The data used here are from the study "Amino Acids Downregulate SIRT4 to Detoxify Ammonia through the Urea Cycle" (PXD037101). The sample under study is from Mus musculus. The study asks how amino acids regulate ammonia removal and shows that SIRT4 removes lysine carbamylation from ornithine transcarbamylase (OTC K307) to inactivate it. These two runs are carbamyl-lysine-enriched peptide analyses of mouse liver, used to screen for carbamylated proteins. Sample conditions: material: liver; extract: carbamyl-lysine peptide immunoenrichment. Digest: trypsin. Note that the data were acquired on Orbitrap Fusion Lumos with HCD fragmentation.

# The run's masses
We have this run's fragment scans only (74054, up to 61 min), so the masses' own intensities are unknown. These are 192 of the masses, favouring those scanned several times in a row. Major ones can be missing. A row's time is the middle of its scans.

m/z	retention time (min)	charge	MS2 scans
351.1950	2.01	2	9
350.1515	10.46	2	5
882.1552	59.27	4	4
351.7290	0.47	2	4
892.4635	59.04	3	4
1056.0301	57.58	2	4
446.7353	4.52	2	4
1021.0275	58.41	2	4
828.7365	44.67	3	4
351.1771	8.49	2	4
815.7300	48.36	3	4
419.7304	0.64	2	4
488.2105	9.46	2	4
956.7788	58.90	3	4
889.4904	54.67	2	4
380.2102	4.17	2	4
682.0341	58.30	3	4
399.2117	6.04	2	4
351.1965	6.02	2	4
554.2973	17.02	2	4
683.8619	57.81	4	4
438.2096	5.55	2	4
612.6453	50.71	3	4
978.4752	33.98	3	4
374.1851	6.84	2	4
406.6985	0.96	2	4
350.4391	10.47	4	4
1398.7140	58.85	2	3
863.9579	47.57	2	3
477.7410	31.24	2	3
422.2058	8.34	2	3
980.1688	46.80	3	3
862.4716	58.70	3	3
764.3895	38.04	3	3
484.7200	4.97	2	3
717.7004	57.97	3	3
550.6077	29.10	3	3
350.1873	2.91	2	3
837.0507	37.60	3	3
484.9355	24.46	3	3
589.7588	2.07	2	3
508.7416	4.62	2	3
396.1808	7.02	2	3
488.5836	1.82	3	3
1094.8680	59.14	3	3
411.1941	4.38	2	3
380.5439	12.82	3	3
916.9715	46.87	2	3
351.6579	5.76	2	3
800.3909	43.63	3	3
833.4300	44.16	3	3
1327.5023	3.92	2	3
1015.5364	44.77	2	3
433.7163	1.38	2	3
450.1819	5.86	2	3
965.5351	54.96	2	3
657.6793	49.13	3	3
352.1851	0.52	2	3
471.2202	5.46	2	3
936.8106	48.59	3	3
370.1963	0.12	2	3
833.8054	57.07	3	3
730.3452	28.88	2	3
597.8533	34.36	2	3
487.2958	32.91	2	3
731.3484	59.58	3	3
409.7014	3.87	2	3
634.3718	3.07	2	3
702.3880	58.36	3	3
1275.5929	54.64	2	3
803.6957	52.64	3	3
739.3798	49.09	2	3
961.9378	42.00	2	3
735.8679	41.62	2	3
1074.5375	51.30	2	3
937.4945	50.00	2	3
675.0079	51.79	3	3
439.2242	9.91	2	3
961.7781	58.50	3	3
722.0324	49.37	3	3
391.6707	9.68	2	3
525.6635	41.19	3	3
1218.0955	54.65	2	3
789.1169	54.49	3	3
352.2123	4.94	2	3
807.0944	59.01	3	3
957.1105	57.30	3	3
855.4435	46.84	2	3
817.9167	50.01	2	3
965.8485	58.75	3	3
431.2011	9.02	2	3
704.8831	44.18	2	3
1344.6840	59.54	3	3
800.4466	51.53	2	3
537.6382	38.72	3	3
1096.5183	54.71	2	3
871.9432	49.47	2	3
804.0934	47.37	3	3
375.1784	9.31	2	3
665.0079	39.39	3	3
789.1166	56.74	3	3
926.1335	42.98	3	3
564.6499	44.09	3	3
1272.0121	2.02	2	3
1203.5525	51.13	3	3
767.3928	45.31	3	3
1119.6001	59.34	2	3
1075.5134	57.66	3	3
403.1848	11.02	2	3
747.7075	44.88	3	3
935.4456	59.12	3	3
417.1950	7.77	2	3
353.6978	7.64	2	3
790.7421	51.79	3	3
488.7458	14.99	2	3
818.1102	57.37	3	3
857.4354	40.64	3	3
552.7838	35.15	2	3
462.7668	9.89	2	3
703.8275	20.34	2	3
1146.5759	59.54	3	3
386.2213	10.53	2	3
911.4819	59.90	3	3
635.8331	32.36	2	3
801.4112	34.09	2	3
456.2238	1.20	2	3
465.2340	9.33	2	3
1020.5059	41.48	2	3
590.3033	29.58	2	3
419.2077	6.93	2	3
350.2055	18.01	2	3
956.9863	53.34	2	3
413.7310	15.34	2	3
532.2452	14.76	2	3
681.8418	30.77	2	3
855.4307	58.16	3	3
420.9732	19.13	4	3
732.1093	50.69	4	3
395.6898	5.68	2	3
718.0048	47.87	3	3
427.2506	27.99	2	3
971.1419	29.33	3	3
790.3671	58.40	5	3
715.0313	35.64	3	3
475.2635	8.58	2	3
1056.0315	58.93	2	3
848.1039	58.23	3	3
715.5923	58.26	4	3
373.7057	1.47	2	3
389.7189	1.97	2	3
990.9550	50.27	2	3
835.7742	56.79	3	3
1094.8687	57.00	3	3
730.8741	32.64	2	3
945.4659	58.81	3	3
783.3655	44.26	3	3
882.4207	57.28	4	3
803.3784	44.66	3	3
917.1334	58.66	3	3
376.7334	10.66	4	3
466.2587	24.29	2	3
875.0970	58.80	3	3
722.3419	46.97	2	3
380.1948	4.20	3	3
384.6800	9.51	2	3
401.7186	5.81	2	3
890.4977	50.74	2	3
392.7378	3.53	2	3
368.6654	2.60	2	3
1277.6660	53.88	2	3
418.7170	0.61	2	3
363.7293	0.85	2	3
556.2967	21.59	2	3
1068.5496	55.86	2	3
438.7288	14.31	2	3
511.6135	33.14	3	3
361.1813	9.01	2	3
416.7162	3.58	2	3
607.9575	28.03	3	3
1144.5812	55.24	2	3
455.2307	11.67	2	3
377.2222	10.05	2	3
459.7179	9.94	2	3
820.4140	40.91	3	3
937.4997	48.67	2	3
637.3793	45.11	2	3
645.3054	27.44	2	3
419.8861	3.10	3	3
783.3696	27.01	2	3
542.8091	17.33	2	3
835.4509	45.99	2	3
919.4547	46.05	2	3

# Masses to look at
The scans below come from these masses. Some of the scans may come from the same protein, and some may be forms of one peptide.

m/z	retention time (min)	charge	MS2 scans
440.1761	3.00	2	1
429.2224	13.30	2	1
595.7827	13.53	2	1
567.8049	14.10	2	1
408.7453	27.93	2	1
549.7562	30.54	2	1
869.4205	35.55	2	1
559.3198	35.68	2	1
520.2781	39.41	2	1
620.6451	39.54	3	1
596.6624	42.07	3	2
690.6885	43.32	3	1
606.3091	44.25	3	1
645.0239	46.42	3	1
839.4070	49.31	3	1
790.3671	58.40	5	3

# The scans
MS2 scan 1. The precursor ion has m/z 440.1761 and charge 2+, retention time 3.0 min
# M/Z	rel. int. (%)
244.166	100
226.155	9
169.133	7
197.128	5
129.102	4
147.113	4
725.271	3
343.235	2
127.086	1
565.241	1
Putative IDs:
1. GPC(cam)ETC(cam)R (0.90)
Peak identities: 127.086 [a2]; 565.241 [y4]; 725.271 [y5]

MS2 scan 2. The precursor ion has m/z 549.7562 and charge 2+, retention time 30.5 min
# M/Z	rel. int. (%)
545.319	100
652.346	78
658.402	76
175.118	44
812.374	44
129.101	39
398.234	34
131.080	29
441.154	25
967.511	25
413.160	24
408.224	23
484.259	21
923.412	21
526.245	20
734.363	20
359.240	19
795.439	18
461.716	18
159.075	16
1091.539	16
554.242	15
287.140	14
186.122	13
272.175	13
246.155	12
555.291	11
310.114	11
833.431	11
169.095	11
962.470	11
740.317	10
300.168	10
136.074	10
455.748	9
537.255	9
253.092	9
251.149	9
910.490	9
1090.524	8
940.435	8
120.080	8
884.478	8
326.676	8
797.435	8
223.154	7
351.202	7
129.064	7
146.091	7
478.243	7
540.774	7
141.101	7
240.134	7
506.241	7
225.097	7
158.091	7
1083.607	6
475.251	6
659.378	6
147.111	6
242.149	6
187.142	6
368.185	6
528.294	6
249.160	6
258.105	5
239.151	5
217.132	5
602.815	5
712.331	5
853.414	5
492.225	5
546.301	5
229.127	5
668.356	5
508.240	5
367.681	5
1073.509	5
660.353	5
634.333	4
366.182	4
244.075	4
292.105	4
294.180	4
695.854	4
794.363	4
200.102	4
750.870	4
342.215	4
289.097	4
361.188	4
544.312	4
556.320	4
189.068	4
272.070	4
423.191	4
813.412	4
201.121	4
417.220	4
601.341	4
Putative IDs:
1. SAQC(cam)PFGGFK (0.99)
Peak identities: 120.080 [imm F]; 129.101 [y1-H2O]; 131.080 [a2]; 147.111 [y1]; 159.075 [b2]; 294.180 [y2]; 326.676 [y6(2+)]; 351.202 [y3]; 408.224 [y4]; 506.241 [y9(2+)]; 555.291 [y5]; 652.346 [y6]; 812.374 [y7]; 923.412 [y8-NH3]; 940.435 [y8]

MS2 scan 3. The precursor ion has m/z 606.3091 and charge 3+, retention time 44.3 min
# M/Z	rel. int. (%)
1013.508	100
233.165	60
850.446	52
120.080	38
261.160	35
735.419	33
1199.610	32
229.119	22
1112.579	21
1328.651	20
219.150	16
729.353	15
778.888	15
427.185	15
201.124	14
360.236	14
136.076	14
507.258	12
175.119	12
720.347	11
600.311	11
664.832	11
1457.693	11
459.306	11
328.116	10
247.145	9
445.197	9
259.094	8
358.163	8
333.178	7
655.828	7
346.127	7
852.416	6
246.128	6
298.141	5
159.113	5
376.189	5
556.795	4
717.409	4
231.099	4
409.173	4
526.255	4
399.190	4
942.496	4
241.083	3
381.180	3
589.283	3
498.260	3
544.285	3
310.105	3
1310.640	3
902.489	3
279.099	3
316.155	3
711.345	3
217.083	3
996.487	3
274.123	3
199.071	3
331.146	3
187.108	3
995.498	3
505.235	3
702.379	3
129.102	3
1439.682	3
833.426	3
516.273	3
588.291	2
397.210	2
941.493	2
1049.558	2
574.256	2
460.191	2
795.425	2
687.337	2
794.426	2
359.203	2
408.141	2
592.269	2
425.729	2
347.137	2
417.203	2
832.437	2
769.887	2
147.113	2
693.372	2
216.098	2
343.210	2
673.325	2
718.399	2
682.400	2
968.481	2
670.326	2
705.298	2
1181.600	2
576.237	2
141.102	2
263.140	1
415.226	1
Putative IDs:
1. IFVEESVYDEFVK(cam)R (0.90)
Peak identities: 120.080 [imm F]; 136.076 [imm Y]; 159.113 [internal SV-CO]; 175.119 [y1]; 187.108 [internal SV]; 199.071 [internal ES-H2O]; 201.124 [internal VE-CO]; 217.083 [internal ES]; 219.150 [internal FV-CO]; 229.119 [internal VE]; 231.099 [internal EE-CO]; 233.165 [a2]; 241.083 [internal EE-H2O]; 247.145 [internal FV]; 259.094 [internal EE]; 261.160 [b2]; 263.140 [internal VY]; 279.099 [internal YD]; 328.116 [internal EES-H2O]; 343.210 [y2-NH3]; 346.127 [internal EES]; 358.163 [internal VEE]; 359.203 [y5-H2O(2+)]; 360.236 [y2]; 376.189 [internal FVE]; 408.141 [internal YDE]; 425.729 [y6(2+)]; 445.197 [internal VEES]; 459.306 [y3]; 498.260 [y7-H2O(2+)]; 505.235 [internal FVEE]; 507.258 [y7(2+)]; 556.795 [y8(2+)]; 600.311 [y9(2+)]; 655.828 [y10-H2O(2+)]; 664.832 [y10(2+)]; 687.337 [b6-H2O]; 717.409 [y5-H2O]; 718.399 [y5-NH3]; 720.347 [y11-H2O(2+)]; 729.353 [y11(2+)]; 735.419 [y5]; 769.887 [y12-H2O(2+)]; 778.888 [y12(2+)]; 832.437 [y6-H2O]; 833.426 [y6-NH3]; 850.446 [y6]; 852.416 [y13(2+)]; 995.498 [y7-H2O]; 996.487 [y7-NH3]; 1013.508 [y7]; 1112.579 [y8]; 1181.600 [y9-H2O]; 1199.610 [y9]; 1310.640 [y10-H2O]; 1328.651 [y10]; 1439.682 [b12-H2O]; 1457.693 [b12]

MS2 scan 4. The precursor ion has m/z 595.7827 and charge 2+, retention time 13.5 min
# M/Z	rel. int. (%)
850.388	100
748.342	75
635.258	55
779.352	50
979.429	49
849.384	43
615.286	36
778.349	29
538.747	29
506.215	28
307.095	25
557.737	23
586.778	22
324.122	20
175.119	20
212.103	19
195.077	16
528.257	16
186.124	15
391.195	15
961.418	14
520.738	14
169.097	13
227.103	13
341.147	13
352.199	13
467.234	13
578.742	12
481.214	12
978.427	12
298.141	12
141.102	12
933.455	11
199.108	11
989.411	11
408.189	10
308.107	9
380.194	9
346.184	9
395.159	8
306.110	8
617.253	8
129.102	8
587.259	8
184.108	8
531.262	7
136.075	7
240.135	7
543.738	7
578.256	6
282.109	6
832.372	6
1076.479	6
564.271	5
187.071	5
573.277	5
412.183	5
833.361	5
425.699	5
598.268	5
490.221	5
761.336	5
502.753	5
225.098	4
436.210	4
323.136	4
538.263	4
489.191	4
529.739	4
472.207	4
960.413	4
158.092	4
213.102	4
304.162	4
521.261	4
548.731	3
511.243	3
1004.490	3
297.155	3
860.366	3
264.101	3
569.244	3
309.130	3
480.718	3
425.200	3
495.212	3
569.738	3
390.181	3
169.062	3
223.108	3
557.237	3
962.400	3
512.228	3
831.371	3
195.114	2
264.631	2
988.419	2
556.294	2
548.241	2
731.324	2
Putative IDs:
1. EGAK(cam)LEC(cam)GGGR (0.75)
Peak identities: 158.092 [y1-NH3]; 169.062 [b2-H2O]; 175.119 [y1]; 187.071 [b2]; 309.130 [y6-H2O(2+)]; 346.184 [y4]; 467.234 [y8(2+)]; 489.191 [y5-NH3]; 502.753 [y9(2+)]; 506.215 [y5]; 531.262 [y10(2+)]; 586.778 [parent-H2O(2+)]; 617.253 [y6-H2O]; 635.258 [y6]; 748.342 [y7]; 933.455 [y8]; 1004.490 [y9]

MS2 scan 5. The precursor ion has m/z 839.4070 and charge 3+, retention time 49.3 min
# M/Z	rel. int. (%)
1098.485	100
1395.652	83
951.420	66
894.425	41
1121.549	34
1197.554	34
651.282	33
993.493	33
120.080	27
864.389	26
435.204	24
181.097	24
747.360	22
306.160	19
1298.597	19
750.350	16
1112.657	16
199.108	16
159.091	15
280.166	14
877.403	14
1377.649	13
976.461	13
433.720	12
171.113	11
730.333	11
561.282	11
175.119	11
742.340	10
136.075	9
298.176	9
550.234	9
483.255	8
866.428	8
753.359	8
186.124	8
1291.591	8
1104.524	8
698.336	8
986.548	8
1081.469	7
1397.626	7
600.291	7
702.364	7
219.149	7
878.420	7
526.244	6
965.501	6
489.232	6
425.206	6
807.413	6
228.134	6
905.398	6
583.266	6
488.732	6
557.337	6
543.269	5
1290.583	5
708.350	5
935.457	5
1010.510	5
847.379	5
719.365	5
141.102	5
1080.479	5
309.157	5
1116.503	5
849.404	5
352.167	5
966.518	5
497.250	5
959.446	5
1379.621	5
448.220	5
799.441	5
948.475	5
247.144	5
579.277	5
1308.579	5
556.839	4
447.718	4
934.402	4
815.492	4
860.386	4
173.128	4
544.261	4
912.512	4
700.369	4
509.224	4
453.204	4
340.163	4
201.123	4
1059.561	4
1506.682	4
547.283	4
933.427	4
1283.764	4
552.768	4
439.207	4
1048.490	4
Putative IDs:
1. WGNK(cam)GFFVQPTVFSNVTDEMR (0.45)
2. (cam)-WGNKGFFVQPTVFSNVTDEMR (0.30)
Positional isomers that this scan does not fully resolve.
Peak identities (best match): 120.080 [imm F]; 159.091 [imm W]; 171.113 [internal PT-CO]; 173.128 [internal TV-CO]; 175.119 [y1]; 181.097 [internal PT-H2O]; 199.108 [internal PT]; 201.123 [internal TV]; 219.149 [internal FV-CO]; 228.134 [internal VQ]; 247.144 [internal FV]; 280.166 [internal PTV-H2O]; 298.176 [internal PTV]; 306.160 [y2]; 352.167 [internal GFF]; 435.204 [y3]; 439.207 [b7-NH3(2+)]; 447.718 [b7(2+)]; 448.220 [internal VFSN]; 488.732 [b8-NH3(2+)]; 489.232 [b8-NH3(2+) iso1]; 497.250 [b8(2+)]; 526.244 [b4-NH3]; 543.269 [b4]; 550.234 [y4]; 552.768 [b9-NH3(2+)]; 561.282 [b9(2+)]; 583.266 [b5-NH3]; 600.291 [b5]; 651.282 [y5]; 698.336 [y12(2+)]; 719.365 [a6]; 730.333 [b6-NH3]; 747.360 [b6]; 750.350 [y6]; 753.359 [y13-H2O(2+)]; 864.389 [y7]; 866.428 [a7]; 877.403 [b7-NH3]; 894.425 [b7]; 933.427 [y8-H2O]; 934.402 [y8-NH3]; 951.420 [y8]; 965.501 [a8]; 976.461 [b8-NH3]; 993.493 [b8]; 1080.479 [y9-H2O]; 1081.469 [y9-NH3]; 1098.485 [y9]; 1104.524 [b9-NH3]; 1121.549 [b9]; 1197.554 [y10]; 1298.597 [y11]; 1377.649 [y12-H2O]; 1395.652 [y12]; 1506.682 [y13-NH3]

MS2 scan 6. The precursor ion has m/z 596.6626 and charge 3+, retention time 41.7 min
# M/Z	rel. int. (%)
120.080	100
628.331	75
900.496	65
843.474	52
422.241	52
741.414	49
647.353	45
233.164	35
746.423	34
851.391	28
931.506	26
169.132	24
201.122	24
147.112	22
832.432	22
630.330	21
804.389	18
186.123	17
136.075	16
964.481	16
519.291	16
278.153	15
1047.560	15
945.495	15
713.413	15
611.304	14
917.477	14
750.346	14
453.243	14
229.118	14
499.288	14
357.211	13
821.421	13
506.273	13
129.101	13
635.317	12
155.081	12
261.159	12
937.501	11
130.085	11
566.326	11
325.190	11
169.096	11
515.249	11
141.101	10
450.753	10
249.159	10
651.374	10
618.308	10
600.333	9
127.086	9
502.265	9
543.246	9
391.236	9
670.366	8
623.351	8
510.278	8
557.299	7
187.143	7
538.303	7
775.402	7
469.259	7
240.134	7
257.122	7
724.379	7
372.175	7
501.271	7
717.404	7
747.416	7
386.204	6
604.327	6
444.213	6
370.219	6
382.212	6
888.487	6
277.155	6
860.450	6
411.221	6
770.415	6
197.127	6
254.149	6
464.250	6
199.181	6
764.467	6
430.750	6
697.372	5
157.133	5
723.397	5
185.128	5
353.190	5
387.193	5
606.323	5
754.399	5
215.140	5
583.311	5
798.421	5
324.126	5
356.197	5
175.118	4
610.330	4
Putative IDs:
1. IAK(cam)EEIFGPVQQIMK (0.70)
Peak identities: 120.080 [imm F]; 127.086 [internal GP-CO]; 129.101 [y1-H2O]; 130.085 [y1-NH3]; 147.112 [y1]; 155.081 [internal GP]; 157.133 [a2]; 169.132 [internal PV-CO]; 185.128 [b2]; 197.127 [internal PV]; 233.164 [internal IF-CO]; 254.149 [internal GPV]; 257.122 [internal QQ]; 261.159 [internal IF]; 278.153 [y2]; 372.175 [internal EEI]; 386.204 [internal AK(cam)E]; 391.236 [y3]; 422.241 [y7(2+)]; 450.753 [y8(2+)]; 453.243 [internal PVQQ]; 464.250 [b8-H2O(2+)]; 499.288 [b4]; 502.265 [y4-NH3]; 519.291 [y4]; 566.326 [internal PVQQI]; 600.333 [a5]; 611.304 [b5-NH3]; 628.331 [b5]; 630.330 [y5-NH3]; 647.353 [y5]; 697.372 [internal PVQQIM]; 713.413 [a6]; 723.397 [b6-H2O]; 724.379 [b6-NH3]; 741.414 [b6]; 746.423 [y6]; 843.474 [y7]; 888.487 [b7]; 900.496 [y8]; 945.495 [b8]; 1047.560 [y9]

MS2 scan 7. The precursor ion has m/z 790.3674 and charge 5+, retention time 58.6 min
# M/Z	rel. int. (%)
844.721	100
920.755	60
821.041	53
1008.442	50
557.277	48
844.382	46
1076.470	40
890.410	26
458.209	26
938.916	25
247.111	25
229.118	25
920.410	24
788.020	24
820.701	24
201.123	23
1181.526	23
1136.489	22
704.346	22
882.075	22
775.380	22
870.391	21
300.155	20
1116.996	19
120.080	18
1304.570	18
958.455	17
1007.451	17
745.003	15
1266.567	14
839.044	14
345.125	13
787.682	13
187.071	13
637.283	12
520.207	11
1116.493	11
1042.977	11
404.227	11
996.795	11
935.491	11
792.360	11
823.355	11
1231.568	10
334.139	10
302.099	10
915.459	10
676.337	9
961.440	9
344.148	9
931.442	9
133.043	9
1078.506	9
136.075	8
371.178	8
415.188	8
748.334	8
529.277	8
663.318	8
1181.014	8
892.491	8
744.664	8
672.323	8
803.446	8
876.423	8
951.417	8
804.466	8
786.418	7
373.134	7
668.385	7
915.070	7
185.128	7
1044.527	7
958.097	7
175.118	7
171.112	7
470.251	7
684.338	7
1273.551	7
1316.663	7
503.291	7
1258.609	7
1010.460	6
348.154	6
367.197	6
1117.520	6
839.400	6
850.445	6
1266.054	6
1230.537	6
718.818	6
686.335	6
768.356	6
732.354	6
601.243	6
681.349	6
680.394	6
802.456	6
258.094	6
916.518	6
Putative IDs:
1. SPC(cam)IVFADADLDIAVEFAHHGVFYHQGQC(cam)C(cam)VAASR (0.98)
Peak identities: 120.080 [imm F]; 133.043 [imm C(cam)]; 136.075 [imm Y]; 171.112 [internal AV]; 175.118 [y1]; 185.128 [internal IA]; 187.071 [internal AD]; 201.123 [internal DL-CO]; 229.118 [internal DL]; 300.155 [internal ADL]; 302.099 [internal DAD]; 334.139 [internal FAD]; 345.125 [b3]; 348.154 [internal EFA]; 373.134 [internal ADAD]; 404.227 [y4]; 458.209 [b4]; 503.291 [y5]; 529.277 [a5]; 557.277 [b5]; 637.283 [y11(2+)]; 663.318 [y6]; 686.335 [b6-H2O]; 704.346 [b6]; 718.818 [y12(2+)]; 744.664 [y19(3+)]; 745.003 [y19(3+) iso1]; 775.380 [b7]; 787.682 [y20(3+)]; 788.020 [y20(3+) iso1]; 792.360 [y13(2+)]; 820.701 [y21(3+)]; 821.041 [y21(3+) iso1]; 823.355 [y7]; 844.382 [y22(3+)]; 844.721 [y22(3+) iso1]; 870.391 [y15(2+)]; 882.075 [y23(3+)]; 890.410 [b8]; 920.410 [y24(3+)]; 938.916 [y16(2+)]; 951.417 [y8]; 961.440 [b9]; 1007.451 [y17(2+)]; 1008.442 [y9]; 1042.977 [y18(2+)]; 1076.470 [b10]; 1116.493 [y19(2+)]; 1116.996 [y19(2+) iso1]; 1136.489 [y10]; 1181.014 [y20(2+)]; 1230.537 [y21(2+)]; 1266.054 [y22(2+)]; 1273.551 [y11]; 1304.570 [b12]

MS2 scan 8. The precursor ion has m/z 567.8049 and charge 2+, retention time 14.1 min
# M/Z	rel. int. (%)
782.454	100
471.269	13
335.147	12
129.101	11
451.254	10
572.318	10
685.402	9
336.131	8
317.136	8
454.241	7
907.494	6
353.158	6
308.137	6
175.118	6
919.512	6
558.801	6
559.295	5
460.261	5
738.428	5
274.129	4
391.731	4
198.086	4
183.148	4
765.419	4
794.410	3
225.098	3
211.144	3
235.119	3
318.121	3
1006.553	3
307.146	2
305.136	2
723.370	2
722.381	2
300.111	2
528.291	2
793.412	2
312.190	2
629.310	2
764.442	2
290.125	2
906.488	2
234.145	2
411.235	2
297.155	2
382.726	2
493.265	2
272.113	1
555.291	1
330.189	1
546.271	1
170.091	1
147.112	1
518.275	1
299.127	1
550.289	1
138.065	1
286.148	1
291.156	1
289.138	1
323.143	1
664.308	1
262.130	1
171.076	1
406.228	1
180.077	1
Putative IDs:
1. QSHPLTPAQR (0.99)
Peak identities: 175.118 [y1]; 183.148 [internal PL-CO]; 198.086 [b2-H2O]; 211.144 [internal PL]; 225.098 [internal SH]; 235.119 [internal HP]; 286.148 [y2-NH3]; 297.155 [internal PAQ]; 312.190 [internal PLT]; 335.147 [b3-H2O]; 336.131 [b3-NH3]; 353.158 [b3]; 382.726 [y7-H2O(2+)]; 391.731 [y7(2+)]; 451.254 [y8-H2O(2+)]; 454.241 [y4-NH3]; 460.261 [y8(2+)]; 471.269 [y4]; 546.271 [b5-NH3]; 555.291 [y5-NH3]; 558.801 [parent-H2O(2+)]; 559.295 [parent-NH3(2+)]; 572.318 [y5]; 685.402 [y6]; 764.442 [y7-H2O]; 782.454 [y7]; 919.512 [y8]; 1006.553 [y9]
Looks chimeric with: KVLASAASTASK (2+), giving 147.112 [y1]; 234.145 [y2]; 406.228 [y4]; 493.265 [y5]; 793.412 [y9]; 906.488 [y10]

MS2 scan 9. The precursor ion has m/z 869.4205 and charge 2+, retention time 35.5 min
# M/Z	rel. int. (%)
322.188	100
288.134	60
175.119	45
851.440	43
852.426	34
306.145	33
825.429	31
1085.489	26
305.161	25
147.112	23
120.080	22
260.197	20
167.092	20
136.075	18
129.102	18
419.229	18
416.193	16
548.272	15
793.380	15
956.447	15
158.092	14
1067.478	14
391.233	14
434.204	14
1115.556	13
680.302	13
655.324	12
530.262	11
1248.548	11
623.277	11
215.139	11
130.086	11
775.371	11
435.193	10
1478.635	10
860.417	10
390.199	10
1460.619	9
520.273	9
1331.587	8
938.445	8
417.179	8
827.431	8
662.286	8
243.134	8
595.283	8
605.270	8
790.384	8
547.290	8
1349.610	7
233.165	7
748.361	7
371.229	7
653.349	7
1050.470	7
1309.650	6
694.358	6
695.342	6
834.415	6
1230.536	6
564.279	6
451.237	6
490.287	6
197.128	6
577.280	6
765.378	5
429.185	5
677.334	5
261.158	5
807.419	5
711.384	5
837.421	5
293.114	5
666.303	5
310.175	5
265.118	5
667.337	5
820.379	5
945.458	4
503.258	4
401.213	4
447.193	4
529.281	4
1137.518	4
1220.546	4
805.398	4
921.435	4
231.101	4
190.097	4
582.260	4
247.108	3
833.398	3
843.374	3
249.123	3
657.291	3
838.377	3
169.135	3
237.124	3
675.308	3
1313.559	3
Putative IDs:
1. ELGEH(cam)GLYEYTELK (0.75)
Peak identities: 129.102 [y1-H2O]; 130.086 [y1-NH3]; 136.075 [imm Y]; 147.112 [y1]; 215.139 [a2]; 243.134 [b2]; 260.197 [y2]; 371.229 [y3-H2O]; 490.287 [y4]; 595.283 [a5]; 605.270 [b5-H2O]; 623.277 [b5]; 653.349 [y5]; 655.324 [y10(2+)]; 662.286 [b6-H2O]; 666.303 [b11-H2O(2+)]; 675.308 [b11(2+)]; 680.302 [b6]; 748.361 [y12(2+)]; 765.378 [y6-NH3]; 775.371 [b7-H2O]; 793.380 [b7]; 860.417 [parent-H2O(2+)]; 938.445 [b8-H2O]; 945.458 [y7]; 956.447 [b8]; 1067.478 [b9-H2O]; 1085.489 [b9]; 1115.556 [y9]; 1230.536 [b10-H2O]; 1248.548 [b10]; 1309.650 [y10]; 1331.587 [b11-H2O]; 1349.610 [b11]; 1460.619 [b12-H2O]; 1478.635 [b12]

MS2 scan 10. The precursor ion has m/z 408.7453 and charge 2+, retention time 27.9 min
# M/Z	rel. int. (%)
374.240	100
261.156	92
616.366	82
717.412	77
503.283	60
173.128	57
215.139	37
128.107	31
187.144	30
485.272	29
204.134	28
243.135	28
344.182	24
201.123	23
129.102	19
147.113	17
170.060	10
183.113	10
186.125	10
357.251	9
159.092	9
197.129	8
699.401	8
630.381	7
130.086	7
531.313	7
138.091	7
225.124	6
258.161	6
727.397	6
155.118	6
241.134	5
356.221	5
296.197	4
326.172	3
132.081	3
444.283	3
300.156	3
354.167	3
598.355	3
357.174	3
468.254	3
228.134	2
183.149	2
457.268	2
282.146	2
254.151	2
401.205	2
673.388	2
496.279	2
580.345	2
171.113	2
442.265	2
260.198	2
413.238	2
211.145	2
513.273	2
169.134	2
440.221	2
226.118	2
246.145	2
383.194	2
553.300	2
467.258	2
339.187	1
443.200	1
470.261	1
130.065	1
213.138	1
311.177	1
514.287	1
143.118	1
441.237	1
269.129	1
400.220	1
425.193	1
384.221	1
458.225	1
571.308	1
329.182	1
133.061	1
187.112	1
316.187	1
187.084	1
Putative IDs:
1. VTLELGGK (0.98)
Peak identities: 129.102 [y1-H2O]; 130.086 [y1-NH3]; 143.118 [internal LG-CO]; 147.113 [y1]; 171.113 [internal LG]; 173.128 [a2]; 183.113 [b2-H2O]; 186.125 [y2-H2O]; 187.144 [internal TL-CO]; 197.129 [internal TL-H2O]; 201.123 [b2]; 204.134 [y2]; 215.139 [internal TL]; 225.124 [internal LE-H2O]; 228.134 [internal LGG]; 243.135 [internal LE]; 261.156 [y3]; 282.146 [internal ELG-H2O]; 296.197 [b3-H2O]; 300.156 [internal ELG]; 326.172 [internal TLE-H2O]; 344.182 [internal TLE]; 357.174 [internal ELGG]; 374.240 [y4]; 413.238 [internal LELG]; 457.268 [internal TLEL]; 485.272 [y5-H2O]; 503.283 [y5]; 598.355 [y6-H2O]; 616.366 [y6]; 699.401 [y7-H2O]; 717.412 [y7]
Looks chimeric with: WVSSPLK (2+), giving 260.198 [y2]; 357.251 [y3]; 444.283 [y4]; 531.313 [y5]; 630.381 [y6]

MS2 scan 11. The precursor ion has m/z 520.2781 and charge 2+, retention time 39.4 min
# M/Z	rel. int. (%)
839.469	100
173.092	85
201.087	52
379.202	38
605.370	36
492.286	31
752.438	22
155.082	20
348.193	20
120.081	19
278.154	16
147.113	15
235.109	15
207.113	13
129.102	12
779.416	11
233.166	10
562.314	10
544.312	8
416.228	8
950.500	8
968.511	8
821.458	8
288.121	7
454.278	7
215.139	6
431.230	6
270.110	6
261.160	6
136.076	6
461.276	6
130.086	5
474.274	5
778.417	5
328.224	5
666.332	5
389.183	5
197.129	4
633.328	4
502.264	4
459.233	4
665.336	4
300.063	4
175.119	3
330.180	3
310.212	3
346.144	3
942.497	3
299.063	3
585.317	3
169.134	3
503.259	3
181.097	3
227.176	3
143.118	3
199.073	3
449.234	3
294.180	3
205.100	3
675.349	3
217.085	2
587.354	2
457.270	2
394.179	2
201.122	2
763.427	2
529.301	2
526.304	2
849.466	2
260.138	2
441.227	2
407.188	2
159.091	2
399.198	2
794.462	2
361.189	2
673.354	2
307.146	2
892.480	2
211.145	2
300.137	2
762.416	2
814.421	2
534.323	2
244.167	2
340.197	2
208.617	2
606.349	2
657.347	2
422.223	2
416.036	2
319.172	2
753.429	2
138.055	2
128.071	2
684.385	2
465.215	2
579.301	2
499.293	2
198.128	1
Putative IDs:
1. AESFLLTMK (0.99)
Peak identities: 120.081 [imm F]; 129.102 [y1-H2O]; 130.086 [y1-NH3]; 147.113 [y1]; 173.092 [a2]; 197.129 [internal LT-H2O]; 201.087 [b2]; 207.113 [internal SF-CO]; 215.139 [internal LT]; 227.176 [internal LL]; 233.166 [internal FL-CO]; 235.109 [internal SF]; 261.160 [internal FL]; 270.110 [b3-H2O]; 278.154 [y2]; 288.121 [b3]; 294.180 [y5-H2O(2+)]; 310.212 [internal LLT-H2O]; 328.224 [internal LLT]; 330.180 [internal SFL-H2O]; 348.193 [internal SFL]; 361.189 [y3-H2O]; 379.202 [y3]; 461.276 [internal SFLL]; 474.274 [y4-H2O]; 492.286 [y4]; 587.354 [y5-H2O]; 605.370 [y5]; 752.438 [y6]; 821.458 [y7-H2O]; 839.469 [y7]; 950.500 [y8-H2O]; 968.511 [y8]

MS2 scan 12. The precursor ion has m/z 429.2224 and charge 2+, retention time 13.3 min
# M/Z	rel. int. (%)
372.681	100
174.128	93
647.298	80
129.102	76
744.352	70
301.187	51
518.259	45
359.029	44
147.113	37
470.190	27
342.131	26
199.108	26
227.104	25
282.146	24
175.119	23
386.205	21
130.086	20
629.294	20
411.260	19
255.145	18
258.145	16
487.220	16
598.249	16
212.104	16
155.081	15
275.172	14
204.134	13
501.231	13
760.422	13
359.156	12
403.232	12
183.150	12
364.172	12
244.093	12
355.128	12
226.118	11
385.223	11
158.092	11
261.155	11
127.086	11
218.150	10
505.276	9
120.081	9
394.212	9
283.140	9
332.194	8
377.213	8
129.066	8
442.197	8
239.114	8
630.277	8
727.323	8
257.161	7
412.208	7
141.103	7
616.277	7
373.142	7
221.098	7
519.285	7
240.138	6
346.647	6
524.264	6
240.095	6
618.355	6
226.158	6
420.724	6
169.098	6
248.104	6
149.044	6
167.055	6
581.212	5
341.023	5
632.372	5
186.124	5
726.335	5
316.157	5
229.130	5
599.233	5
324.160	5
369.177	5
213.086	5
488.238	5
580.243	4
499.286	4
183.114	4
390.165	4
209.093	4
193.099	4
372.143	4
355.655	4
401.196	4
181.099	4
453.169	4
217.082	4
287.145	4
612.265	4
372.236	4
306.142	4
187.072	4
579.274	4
Putative IDs:
1. LPEDQQK (0.99)
Peak identities: 129.102 [y1-H2O]; 130.086 [y1-NH3]; 147.113 [y1]; 183.150 [a2]; 257.161 [y2-H2O]; 258.145 [y2-NH3]; 275.172 [y2]; 342.131 [internal PED]; 364.172 [y6-NH3(2+)]; 372.681 [y6(2+)]; 386.205 [y3-NH3]; 403.232 [y3]; 470.190 [internal PEDQ]; 501.231 [y4-NH3]; 518.259 [y4]; 598.249 [internal PEDQQ]; 629.294 [y5-H2O]; 630.277 [y5-NH3]; 647.298 [y5]; 726.335 [y6-H2O]; 727.323 [y6-NH3]; 744.352 [y6]

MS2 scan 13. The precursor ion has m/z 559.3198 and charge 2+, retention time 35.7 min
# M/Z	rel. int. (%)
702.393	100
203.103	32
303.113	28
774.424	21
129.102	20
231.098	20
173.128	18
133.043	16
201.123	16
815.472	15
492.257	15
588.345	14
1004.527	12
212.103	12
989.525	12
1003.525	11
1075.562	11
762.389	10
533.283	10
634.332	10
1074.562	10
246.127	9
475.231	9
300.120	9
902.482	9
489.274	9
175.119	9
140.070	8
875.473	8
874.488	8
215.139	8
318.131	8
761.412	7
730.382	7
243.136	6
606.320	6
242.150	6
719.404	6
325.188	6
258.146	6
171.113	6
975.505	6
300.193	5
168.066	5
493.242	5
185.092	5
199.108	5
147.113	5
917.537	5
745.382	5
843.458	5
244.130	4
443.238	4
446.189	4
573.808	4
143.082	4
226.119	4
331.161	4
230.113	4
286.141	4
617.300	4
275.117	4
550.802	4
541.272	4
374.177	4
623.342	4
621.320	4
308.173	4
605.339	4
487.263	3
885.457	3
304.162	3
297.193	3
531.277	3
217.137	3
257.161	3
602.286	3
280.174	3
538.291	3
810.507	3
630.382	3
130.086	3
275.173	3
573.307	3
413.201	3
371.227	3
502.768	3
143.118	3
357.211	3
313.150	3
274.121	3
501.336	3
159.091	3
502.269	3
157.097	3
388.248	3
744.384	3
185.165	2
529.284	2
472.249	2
Putative IDs:
1. KDIMELLQK (0.90)
Peak identities: 129.102 [y1-H2O]; 130.086 [y1-NH3]; 147.113 [y1]; 226.119 [b2-H2O]; 244.130 [b2]; 257.161 [y2-H2O]; 258.146 [y2-NH3]; 275.173 [y2]; 357.211 [b3]; 371.227 [y3-NH3]; 388.248 [y3]; 501.336 [y4]; 550.802 [parent-NH3(2+)]; 617.300 [b5]; 630.382 [y5]; 730.382 [b6]; 744.384 [y6-NH3]; 761.412 [y6]; 843.458 [b7]; 989.525 [y8]

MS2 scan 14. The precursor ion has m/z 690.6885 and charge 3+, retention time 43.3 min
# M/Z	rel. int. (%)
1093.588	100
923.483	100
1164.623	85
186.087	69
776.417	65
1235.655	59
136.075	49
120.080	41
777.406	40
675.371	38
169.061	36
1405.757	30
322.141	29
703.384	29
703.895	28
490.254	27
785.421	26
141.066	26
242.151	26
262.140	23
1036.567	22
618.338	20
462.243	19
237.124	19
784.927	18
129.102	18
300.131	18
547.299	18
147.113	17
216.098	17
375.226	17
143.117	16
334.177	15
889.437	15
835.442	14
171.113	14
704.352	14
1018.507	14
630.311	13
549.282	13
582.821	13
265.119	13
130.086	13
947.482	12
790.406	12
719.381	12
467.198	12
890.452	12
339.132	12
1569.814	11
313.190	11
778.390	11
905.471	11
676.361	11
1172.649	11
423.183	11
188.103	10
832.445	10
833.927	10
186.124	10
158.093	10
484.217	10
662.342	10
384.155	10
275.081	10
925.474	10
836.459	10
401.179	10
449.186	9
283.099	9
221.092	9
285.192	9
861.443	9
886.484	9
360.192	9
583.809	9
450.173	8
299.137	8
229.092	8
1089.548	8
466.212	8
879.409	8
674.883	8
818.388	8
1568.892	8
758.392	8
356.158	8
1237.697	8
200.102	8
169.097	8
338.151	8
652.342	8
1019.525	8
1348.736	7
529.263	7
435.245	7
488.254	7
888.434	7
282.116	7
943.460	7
Putative IDs:
1. ANNTTYGLAAGLFTK(cam)DLDK (0.75)
Peak identities: 120.080 [imm F]; 129.102 [y1-H2O]; 130.086 [y1-NH3]; 136.075 [imm Y]; 143.117 [internal GL-CO]; 147.113 [y1]; 158.093 [a2]; 169.061 [b2-NH3]; 171.113 [internal GL]; 186.087 [b2]; 188.103 [internal NT-CO]; 200.102 [internal AAG]; 216.098 [internal NT]; 221.092 [internal YG]; 229.092 [internal NN]; 237.124 [internal TY-CO]; 242.151 [internal GLA]; 262.140 [y2]; 265.119 [internal TY]; 282.116 [b3-H2O]; 283.099 [b3-NH3]; 300.131 [b3]; 313.190 [internal GLAA]; 322.141 [internal TYG]; 334.177 [internal YGL]; 375.226 [y3]; 384.155 [b4-NH3]; 401.179 [b4]; 462.243 [y7(2+)]; 484.217 [b5-H2O]; 490.254 [y4]; 529.263 [internal K(cam)DLD]; 547.299 [y9(2+)]; 582.821 [y10(2+)]; 618.338 [y11(2+)]; 674.883 [y12(2+)]; 675.371 [y5]; 703.384 [y13(2+)]; 758.392 [y6-H2O]; 776.417 [y6]; 784.927 [y14(2+)]; 835.442 [y15(2+)]; 888.434 [b9-H2O]; 905.471 [y7-H2O]; 923.483 [y7]; 1019.525 [y8-NH3]; 1036.567 [y8]; 1093.588 [y9]; 1164.623 [y10]; 1235.655 [y11]; 1348.736 [y12]; 1405.757 [y13]

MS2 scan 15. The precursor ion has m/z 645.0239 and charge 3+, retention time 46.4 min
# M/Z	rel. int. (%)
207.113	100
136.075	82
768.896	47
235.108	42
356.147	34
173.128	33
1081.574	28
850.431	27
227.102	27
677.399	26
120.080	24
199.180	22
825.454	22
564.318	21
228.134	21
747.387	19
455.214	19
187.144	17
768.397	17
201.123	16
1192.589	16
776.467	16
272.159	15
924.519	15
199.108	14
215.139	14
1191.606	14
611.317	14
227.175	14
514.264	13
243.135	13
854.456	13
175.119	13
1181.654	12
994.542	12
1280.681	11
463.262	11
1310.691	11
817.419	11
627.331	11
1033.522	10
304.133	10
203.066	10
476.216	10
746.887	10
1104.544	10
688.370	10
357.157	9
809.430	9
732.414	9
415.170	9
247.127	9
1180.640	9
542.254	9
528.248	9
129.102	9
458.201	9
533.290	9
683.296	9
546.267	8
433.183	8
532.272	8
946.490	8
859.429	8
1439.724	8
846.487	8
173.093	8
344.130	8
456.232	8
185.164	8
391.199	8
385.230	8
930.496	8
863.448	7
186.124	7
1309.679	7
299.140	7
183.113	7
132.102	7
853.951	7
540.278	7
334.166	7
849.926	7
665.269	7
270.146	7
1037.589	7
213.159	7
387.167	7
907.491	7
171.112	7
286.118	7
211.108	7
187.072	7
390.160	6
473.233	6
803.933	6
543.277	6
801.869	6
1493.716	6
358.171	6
Putative IDs:
1. ILTISTLSASHYILMNR (0.99)
Peak identities: 136.075 [imm Y]; 175.119 [y1]; 199.180 [a2]; 227.175 [b2]; 533.290 [y4]; 746.887 [y13(2+)]; 809.430 [y6]; 853.951 [y15(2+)]; 854.456 [y15(2+) iso1]; 946.490 [y7]; 1033.522 [y8]; 1104.544 [y9]; 1191.606 [y10]

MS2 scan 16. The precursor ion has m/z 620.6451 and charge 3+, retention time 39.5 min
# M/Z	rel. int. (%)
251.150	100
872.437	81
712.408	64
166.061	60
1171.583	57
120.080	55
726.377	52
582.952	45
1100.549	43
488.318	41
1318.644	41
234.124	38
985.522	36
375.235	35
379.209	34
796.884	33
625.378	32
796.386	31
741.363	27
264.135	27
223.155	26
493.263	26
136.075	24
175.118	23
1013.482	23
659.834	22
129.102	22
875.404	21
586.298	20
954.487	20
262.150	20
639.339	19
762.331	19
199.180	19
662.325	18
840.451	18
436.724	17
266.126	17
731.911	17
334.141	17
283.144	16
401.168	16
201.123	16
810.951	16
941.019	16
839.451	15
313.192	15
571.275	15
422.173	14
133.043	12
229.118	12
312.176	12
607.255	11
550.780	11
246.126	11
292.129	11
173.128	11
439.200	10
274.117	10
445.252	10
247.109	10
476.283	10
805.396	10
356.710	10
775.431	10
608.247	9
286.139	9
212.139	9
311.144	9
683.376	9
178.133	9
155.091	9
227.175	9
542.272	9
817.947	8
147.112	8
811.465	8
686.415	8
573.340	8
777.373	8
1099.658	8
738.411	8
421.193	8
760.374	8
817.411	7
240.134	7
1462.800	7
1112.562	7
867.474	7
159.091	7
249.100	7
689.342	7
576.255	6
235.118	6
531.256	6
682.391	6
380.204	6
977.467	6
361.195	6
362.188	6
Putative IDs:
1. IHQYFADLC(cam)SHLLSR (0.99)
Peak identities: 120.080 [imm F]; 133.043 [imm C(cam)]; 136.075 [imm Y]; 173.128 [internal LS-CO]; 175.118 [y1]; 199.180 [internal LL-CO]; 201.123 [internal LS]; 223.155 [a2]; 227.175 [internal LL]; 229.118 [internal DL]; 251.150 [b2]; 262.150 [y2]; 264.135 [internal QY-CO]; 266.126 [internal HQ]; 292.129 [internal QY]; 313.192 [y5(2+)]; 334.141 [internal FAD]; 356.710 [y6(2+)]; 361.195 [b3-H2O]; 375.235 [y3]; 379.209 [b3]; 436.724 [y7(2+)]; 439.200 [internal QYF]; 488.318 [y4]; 493.263 [y8(2+)]; 542.272 [b4]; 550.780 [y9(2+)]; 576.255 [internal HQYF]; 582.952 [y14(3+)]; 586.298 [y10(2+)]; 625.378 [y5]; 659.834 [y11(2+)]; 689.342 [b5]; 712.408 [y6]; 741.363 [y12(2+)]; 760.374 [b6]; 796.386 [y13-H2O(2+)]; 796.884 [y13-NH3(2+)]; 805.396 [y13(2+)]; 872.437 [y7]; 875.404 [b7]; 985.522 [y8]; 1100.549 [y9]; 1171.583 [y10]; 1318.644 [y11]

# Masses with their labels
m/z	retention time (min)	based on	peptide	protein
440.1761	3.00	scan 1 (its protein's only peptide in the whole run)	GPC(cam)ETC(cam)R	Nfxl1 (rests on one peptide)
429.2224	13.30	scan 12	LPEDQQK	Ugt3a1
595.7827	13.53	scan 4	EGAK(cam)LEC(cam)GGGR (uncertain)	Aldh1a1 (or a close relative), if the peptide is right
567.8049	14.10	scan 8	QSHPLTPAQR	Ugt3a1
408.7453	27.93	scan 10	VTLELGGK	Aldh1a1 (or a close relative)
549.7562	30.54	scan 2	SAQC(cam)PFGGFK	Aldh1a1
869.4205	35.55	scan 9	ELGEH(cam)GLYEYTELK (uncertain)	Aldh1a1 (or a close relative), if the peptide is right
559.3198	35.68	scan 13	KDIMELLQK	Ugt3a1
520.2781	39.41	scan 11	AESFLLTMK	Ugt3a1
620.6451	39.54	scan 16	IHQYFADLC(cam)SHLLSR	Ugt3a1
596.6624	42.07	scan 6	IAK(cam)EEIFGPVQQIMK (uncertain)	Aldh1a1 (or a close relative), if the peptide is right
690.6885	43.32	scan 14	ANNTTYGLAAGLFTK(cam)DLDK (uncertain)	Aldh1a1, if the peptide is right
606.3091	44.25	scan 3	IFVEESVYDEFVK(cam)R	Aldh1a1
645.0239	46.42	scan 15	ILTISTLSASHYILMNR	Ugt3a1
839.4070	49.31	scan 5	WGNK(cam)GFFVQPTVFSNVTDEMR (only a guess)	Aldh1a1 (or a close relative), if the peptide is right
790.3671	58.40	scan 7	SPC(cam)IVFADADLDIAVEFAHHGVFYHQGQC(cam)C(cam)VAASR	Aldh1a1

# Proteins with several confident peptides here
- Scans 2, 3, 7 and 10: 4 peptides of Aldehyde dehydrogenase 1A1 (Aldh1a1, P24549). These scans cover residues 266-322 and 461-470 of its 501 residues. 1 of the peptides could also come from a close relative. Scans 4, 5, 6, 9 and 14 may belong here too.
- Scans 8, 11, 12, 13, 15 and 16: 6 peptides of UDP-glucuronosyltransferase 3A1 (Ugt3a1, Q3UP75). These scans cover residues 25-41, 80-86, 112-135, 417-425 and 445-454 of its 523 residues.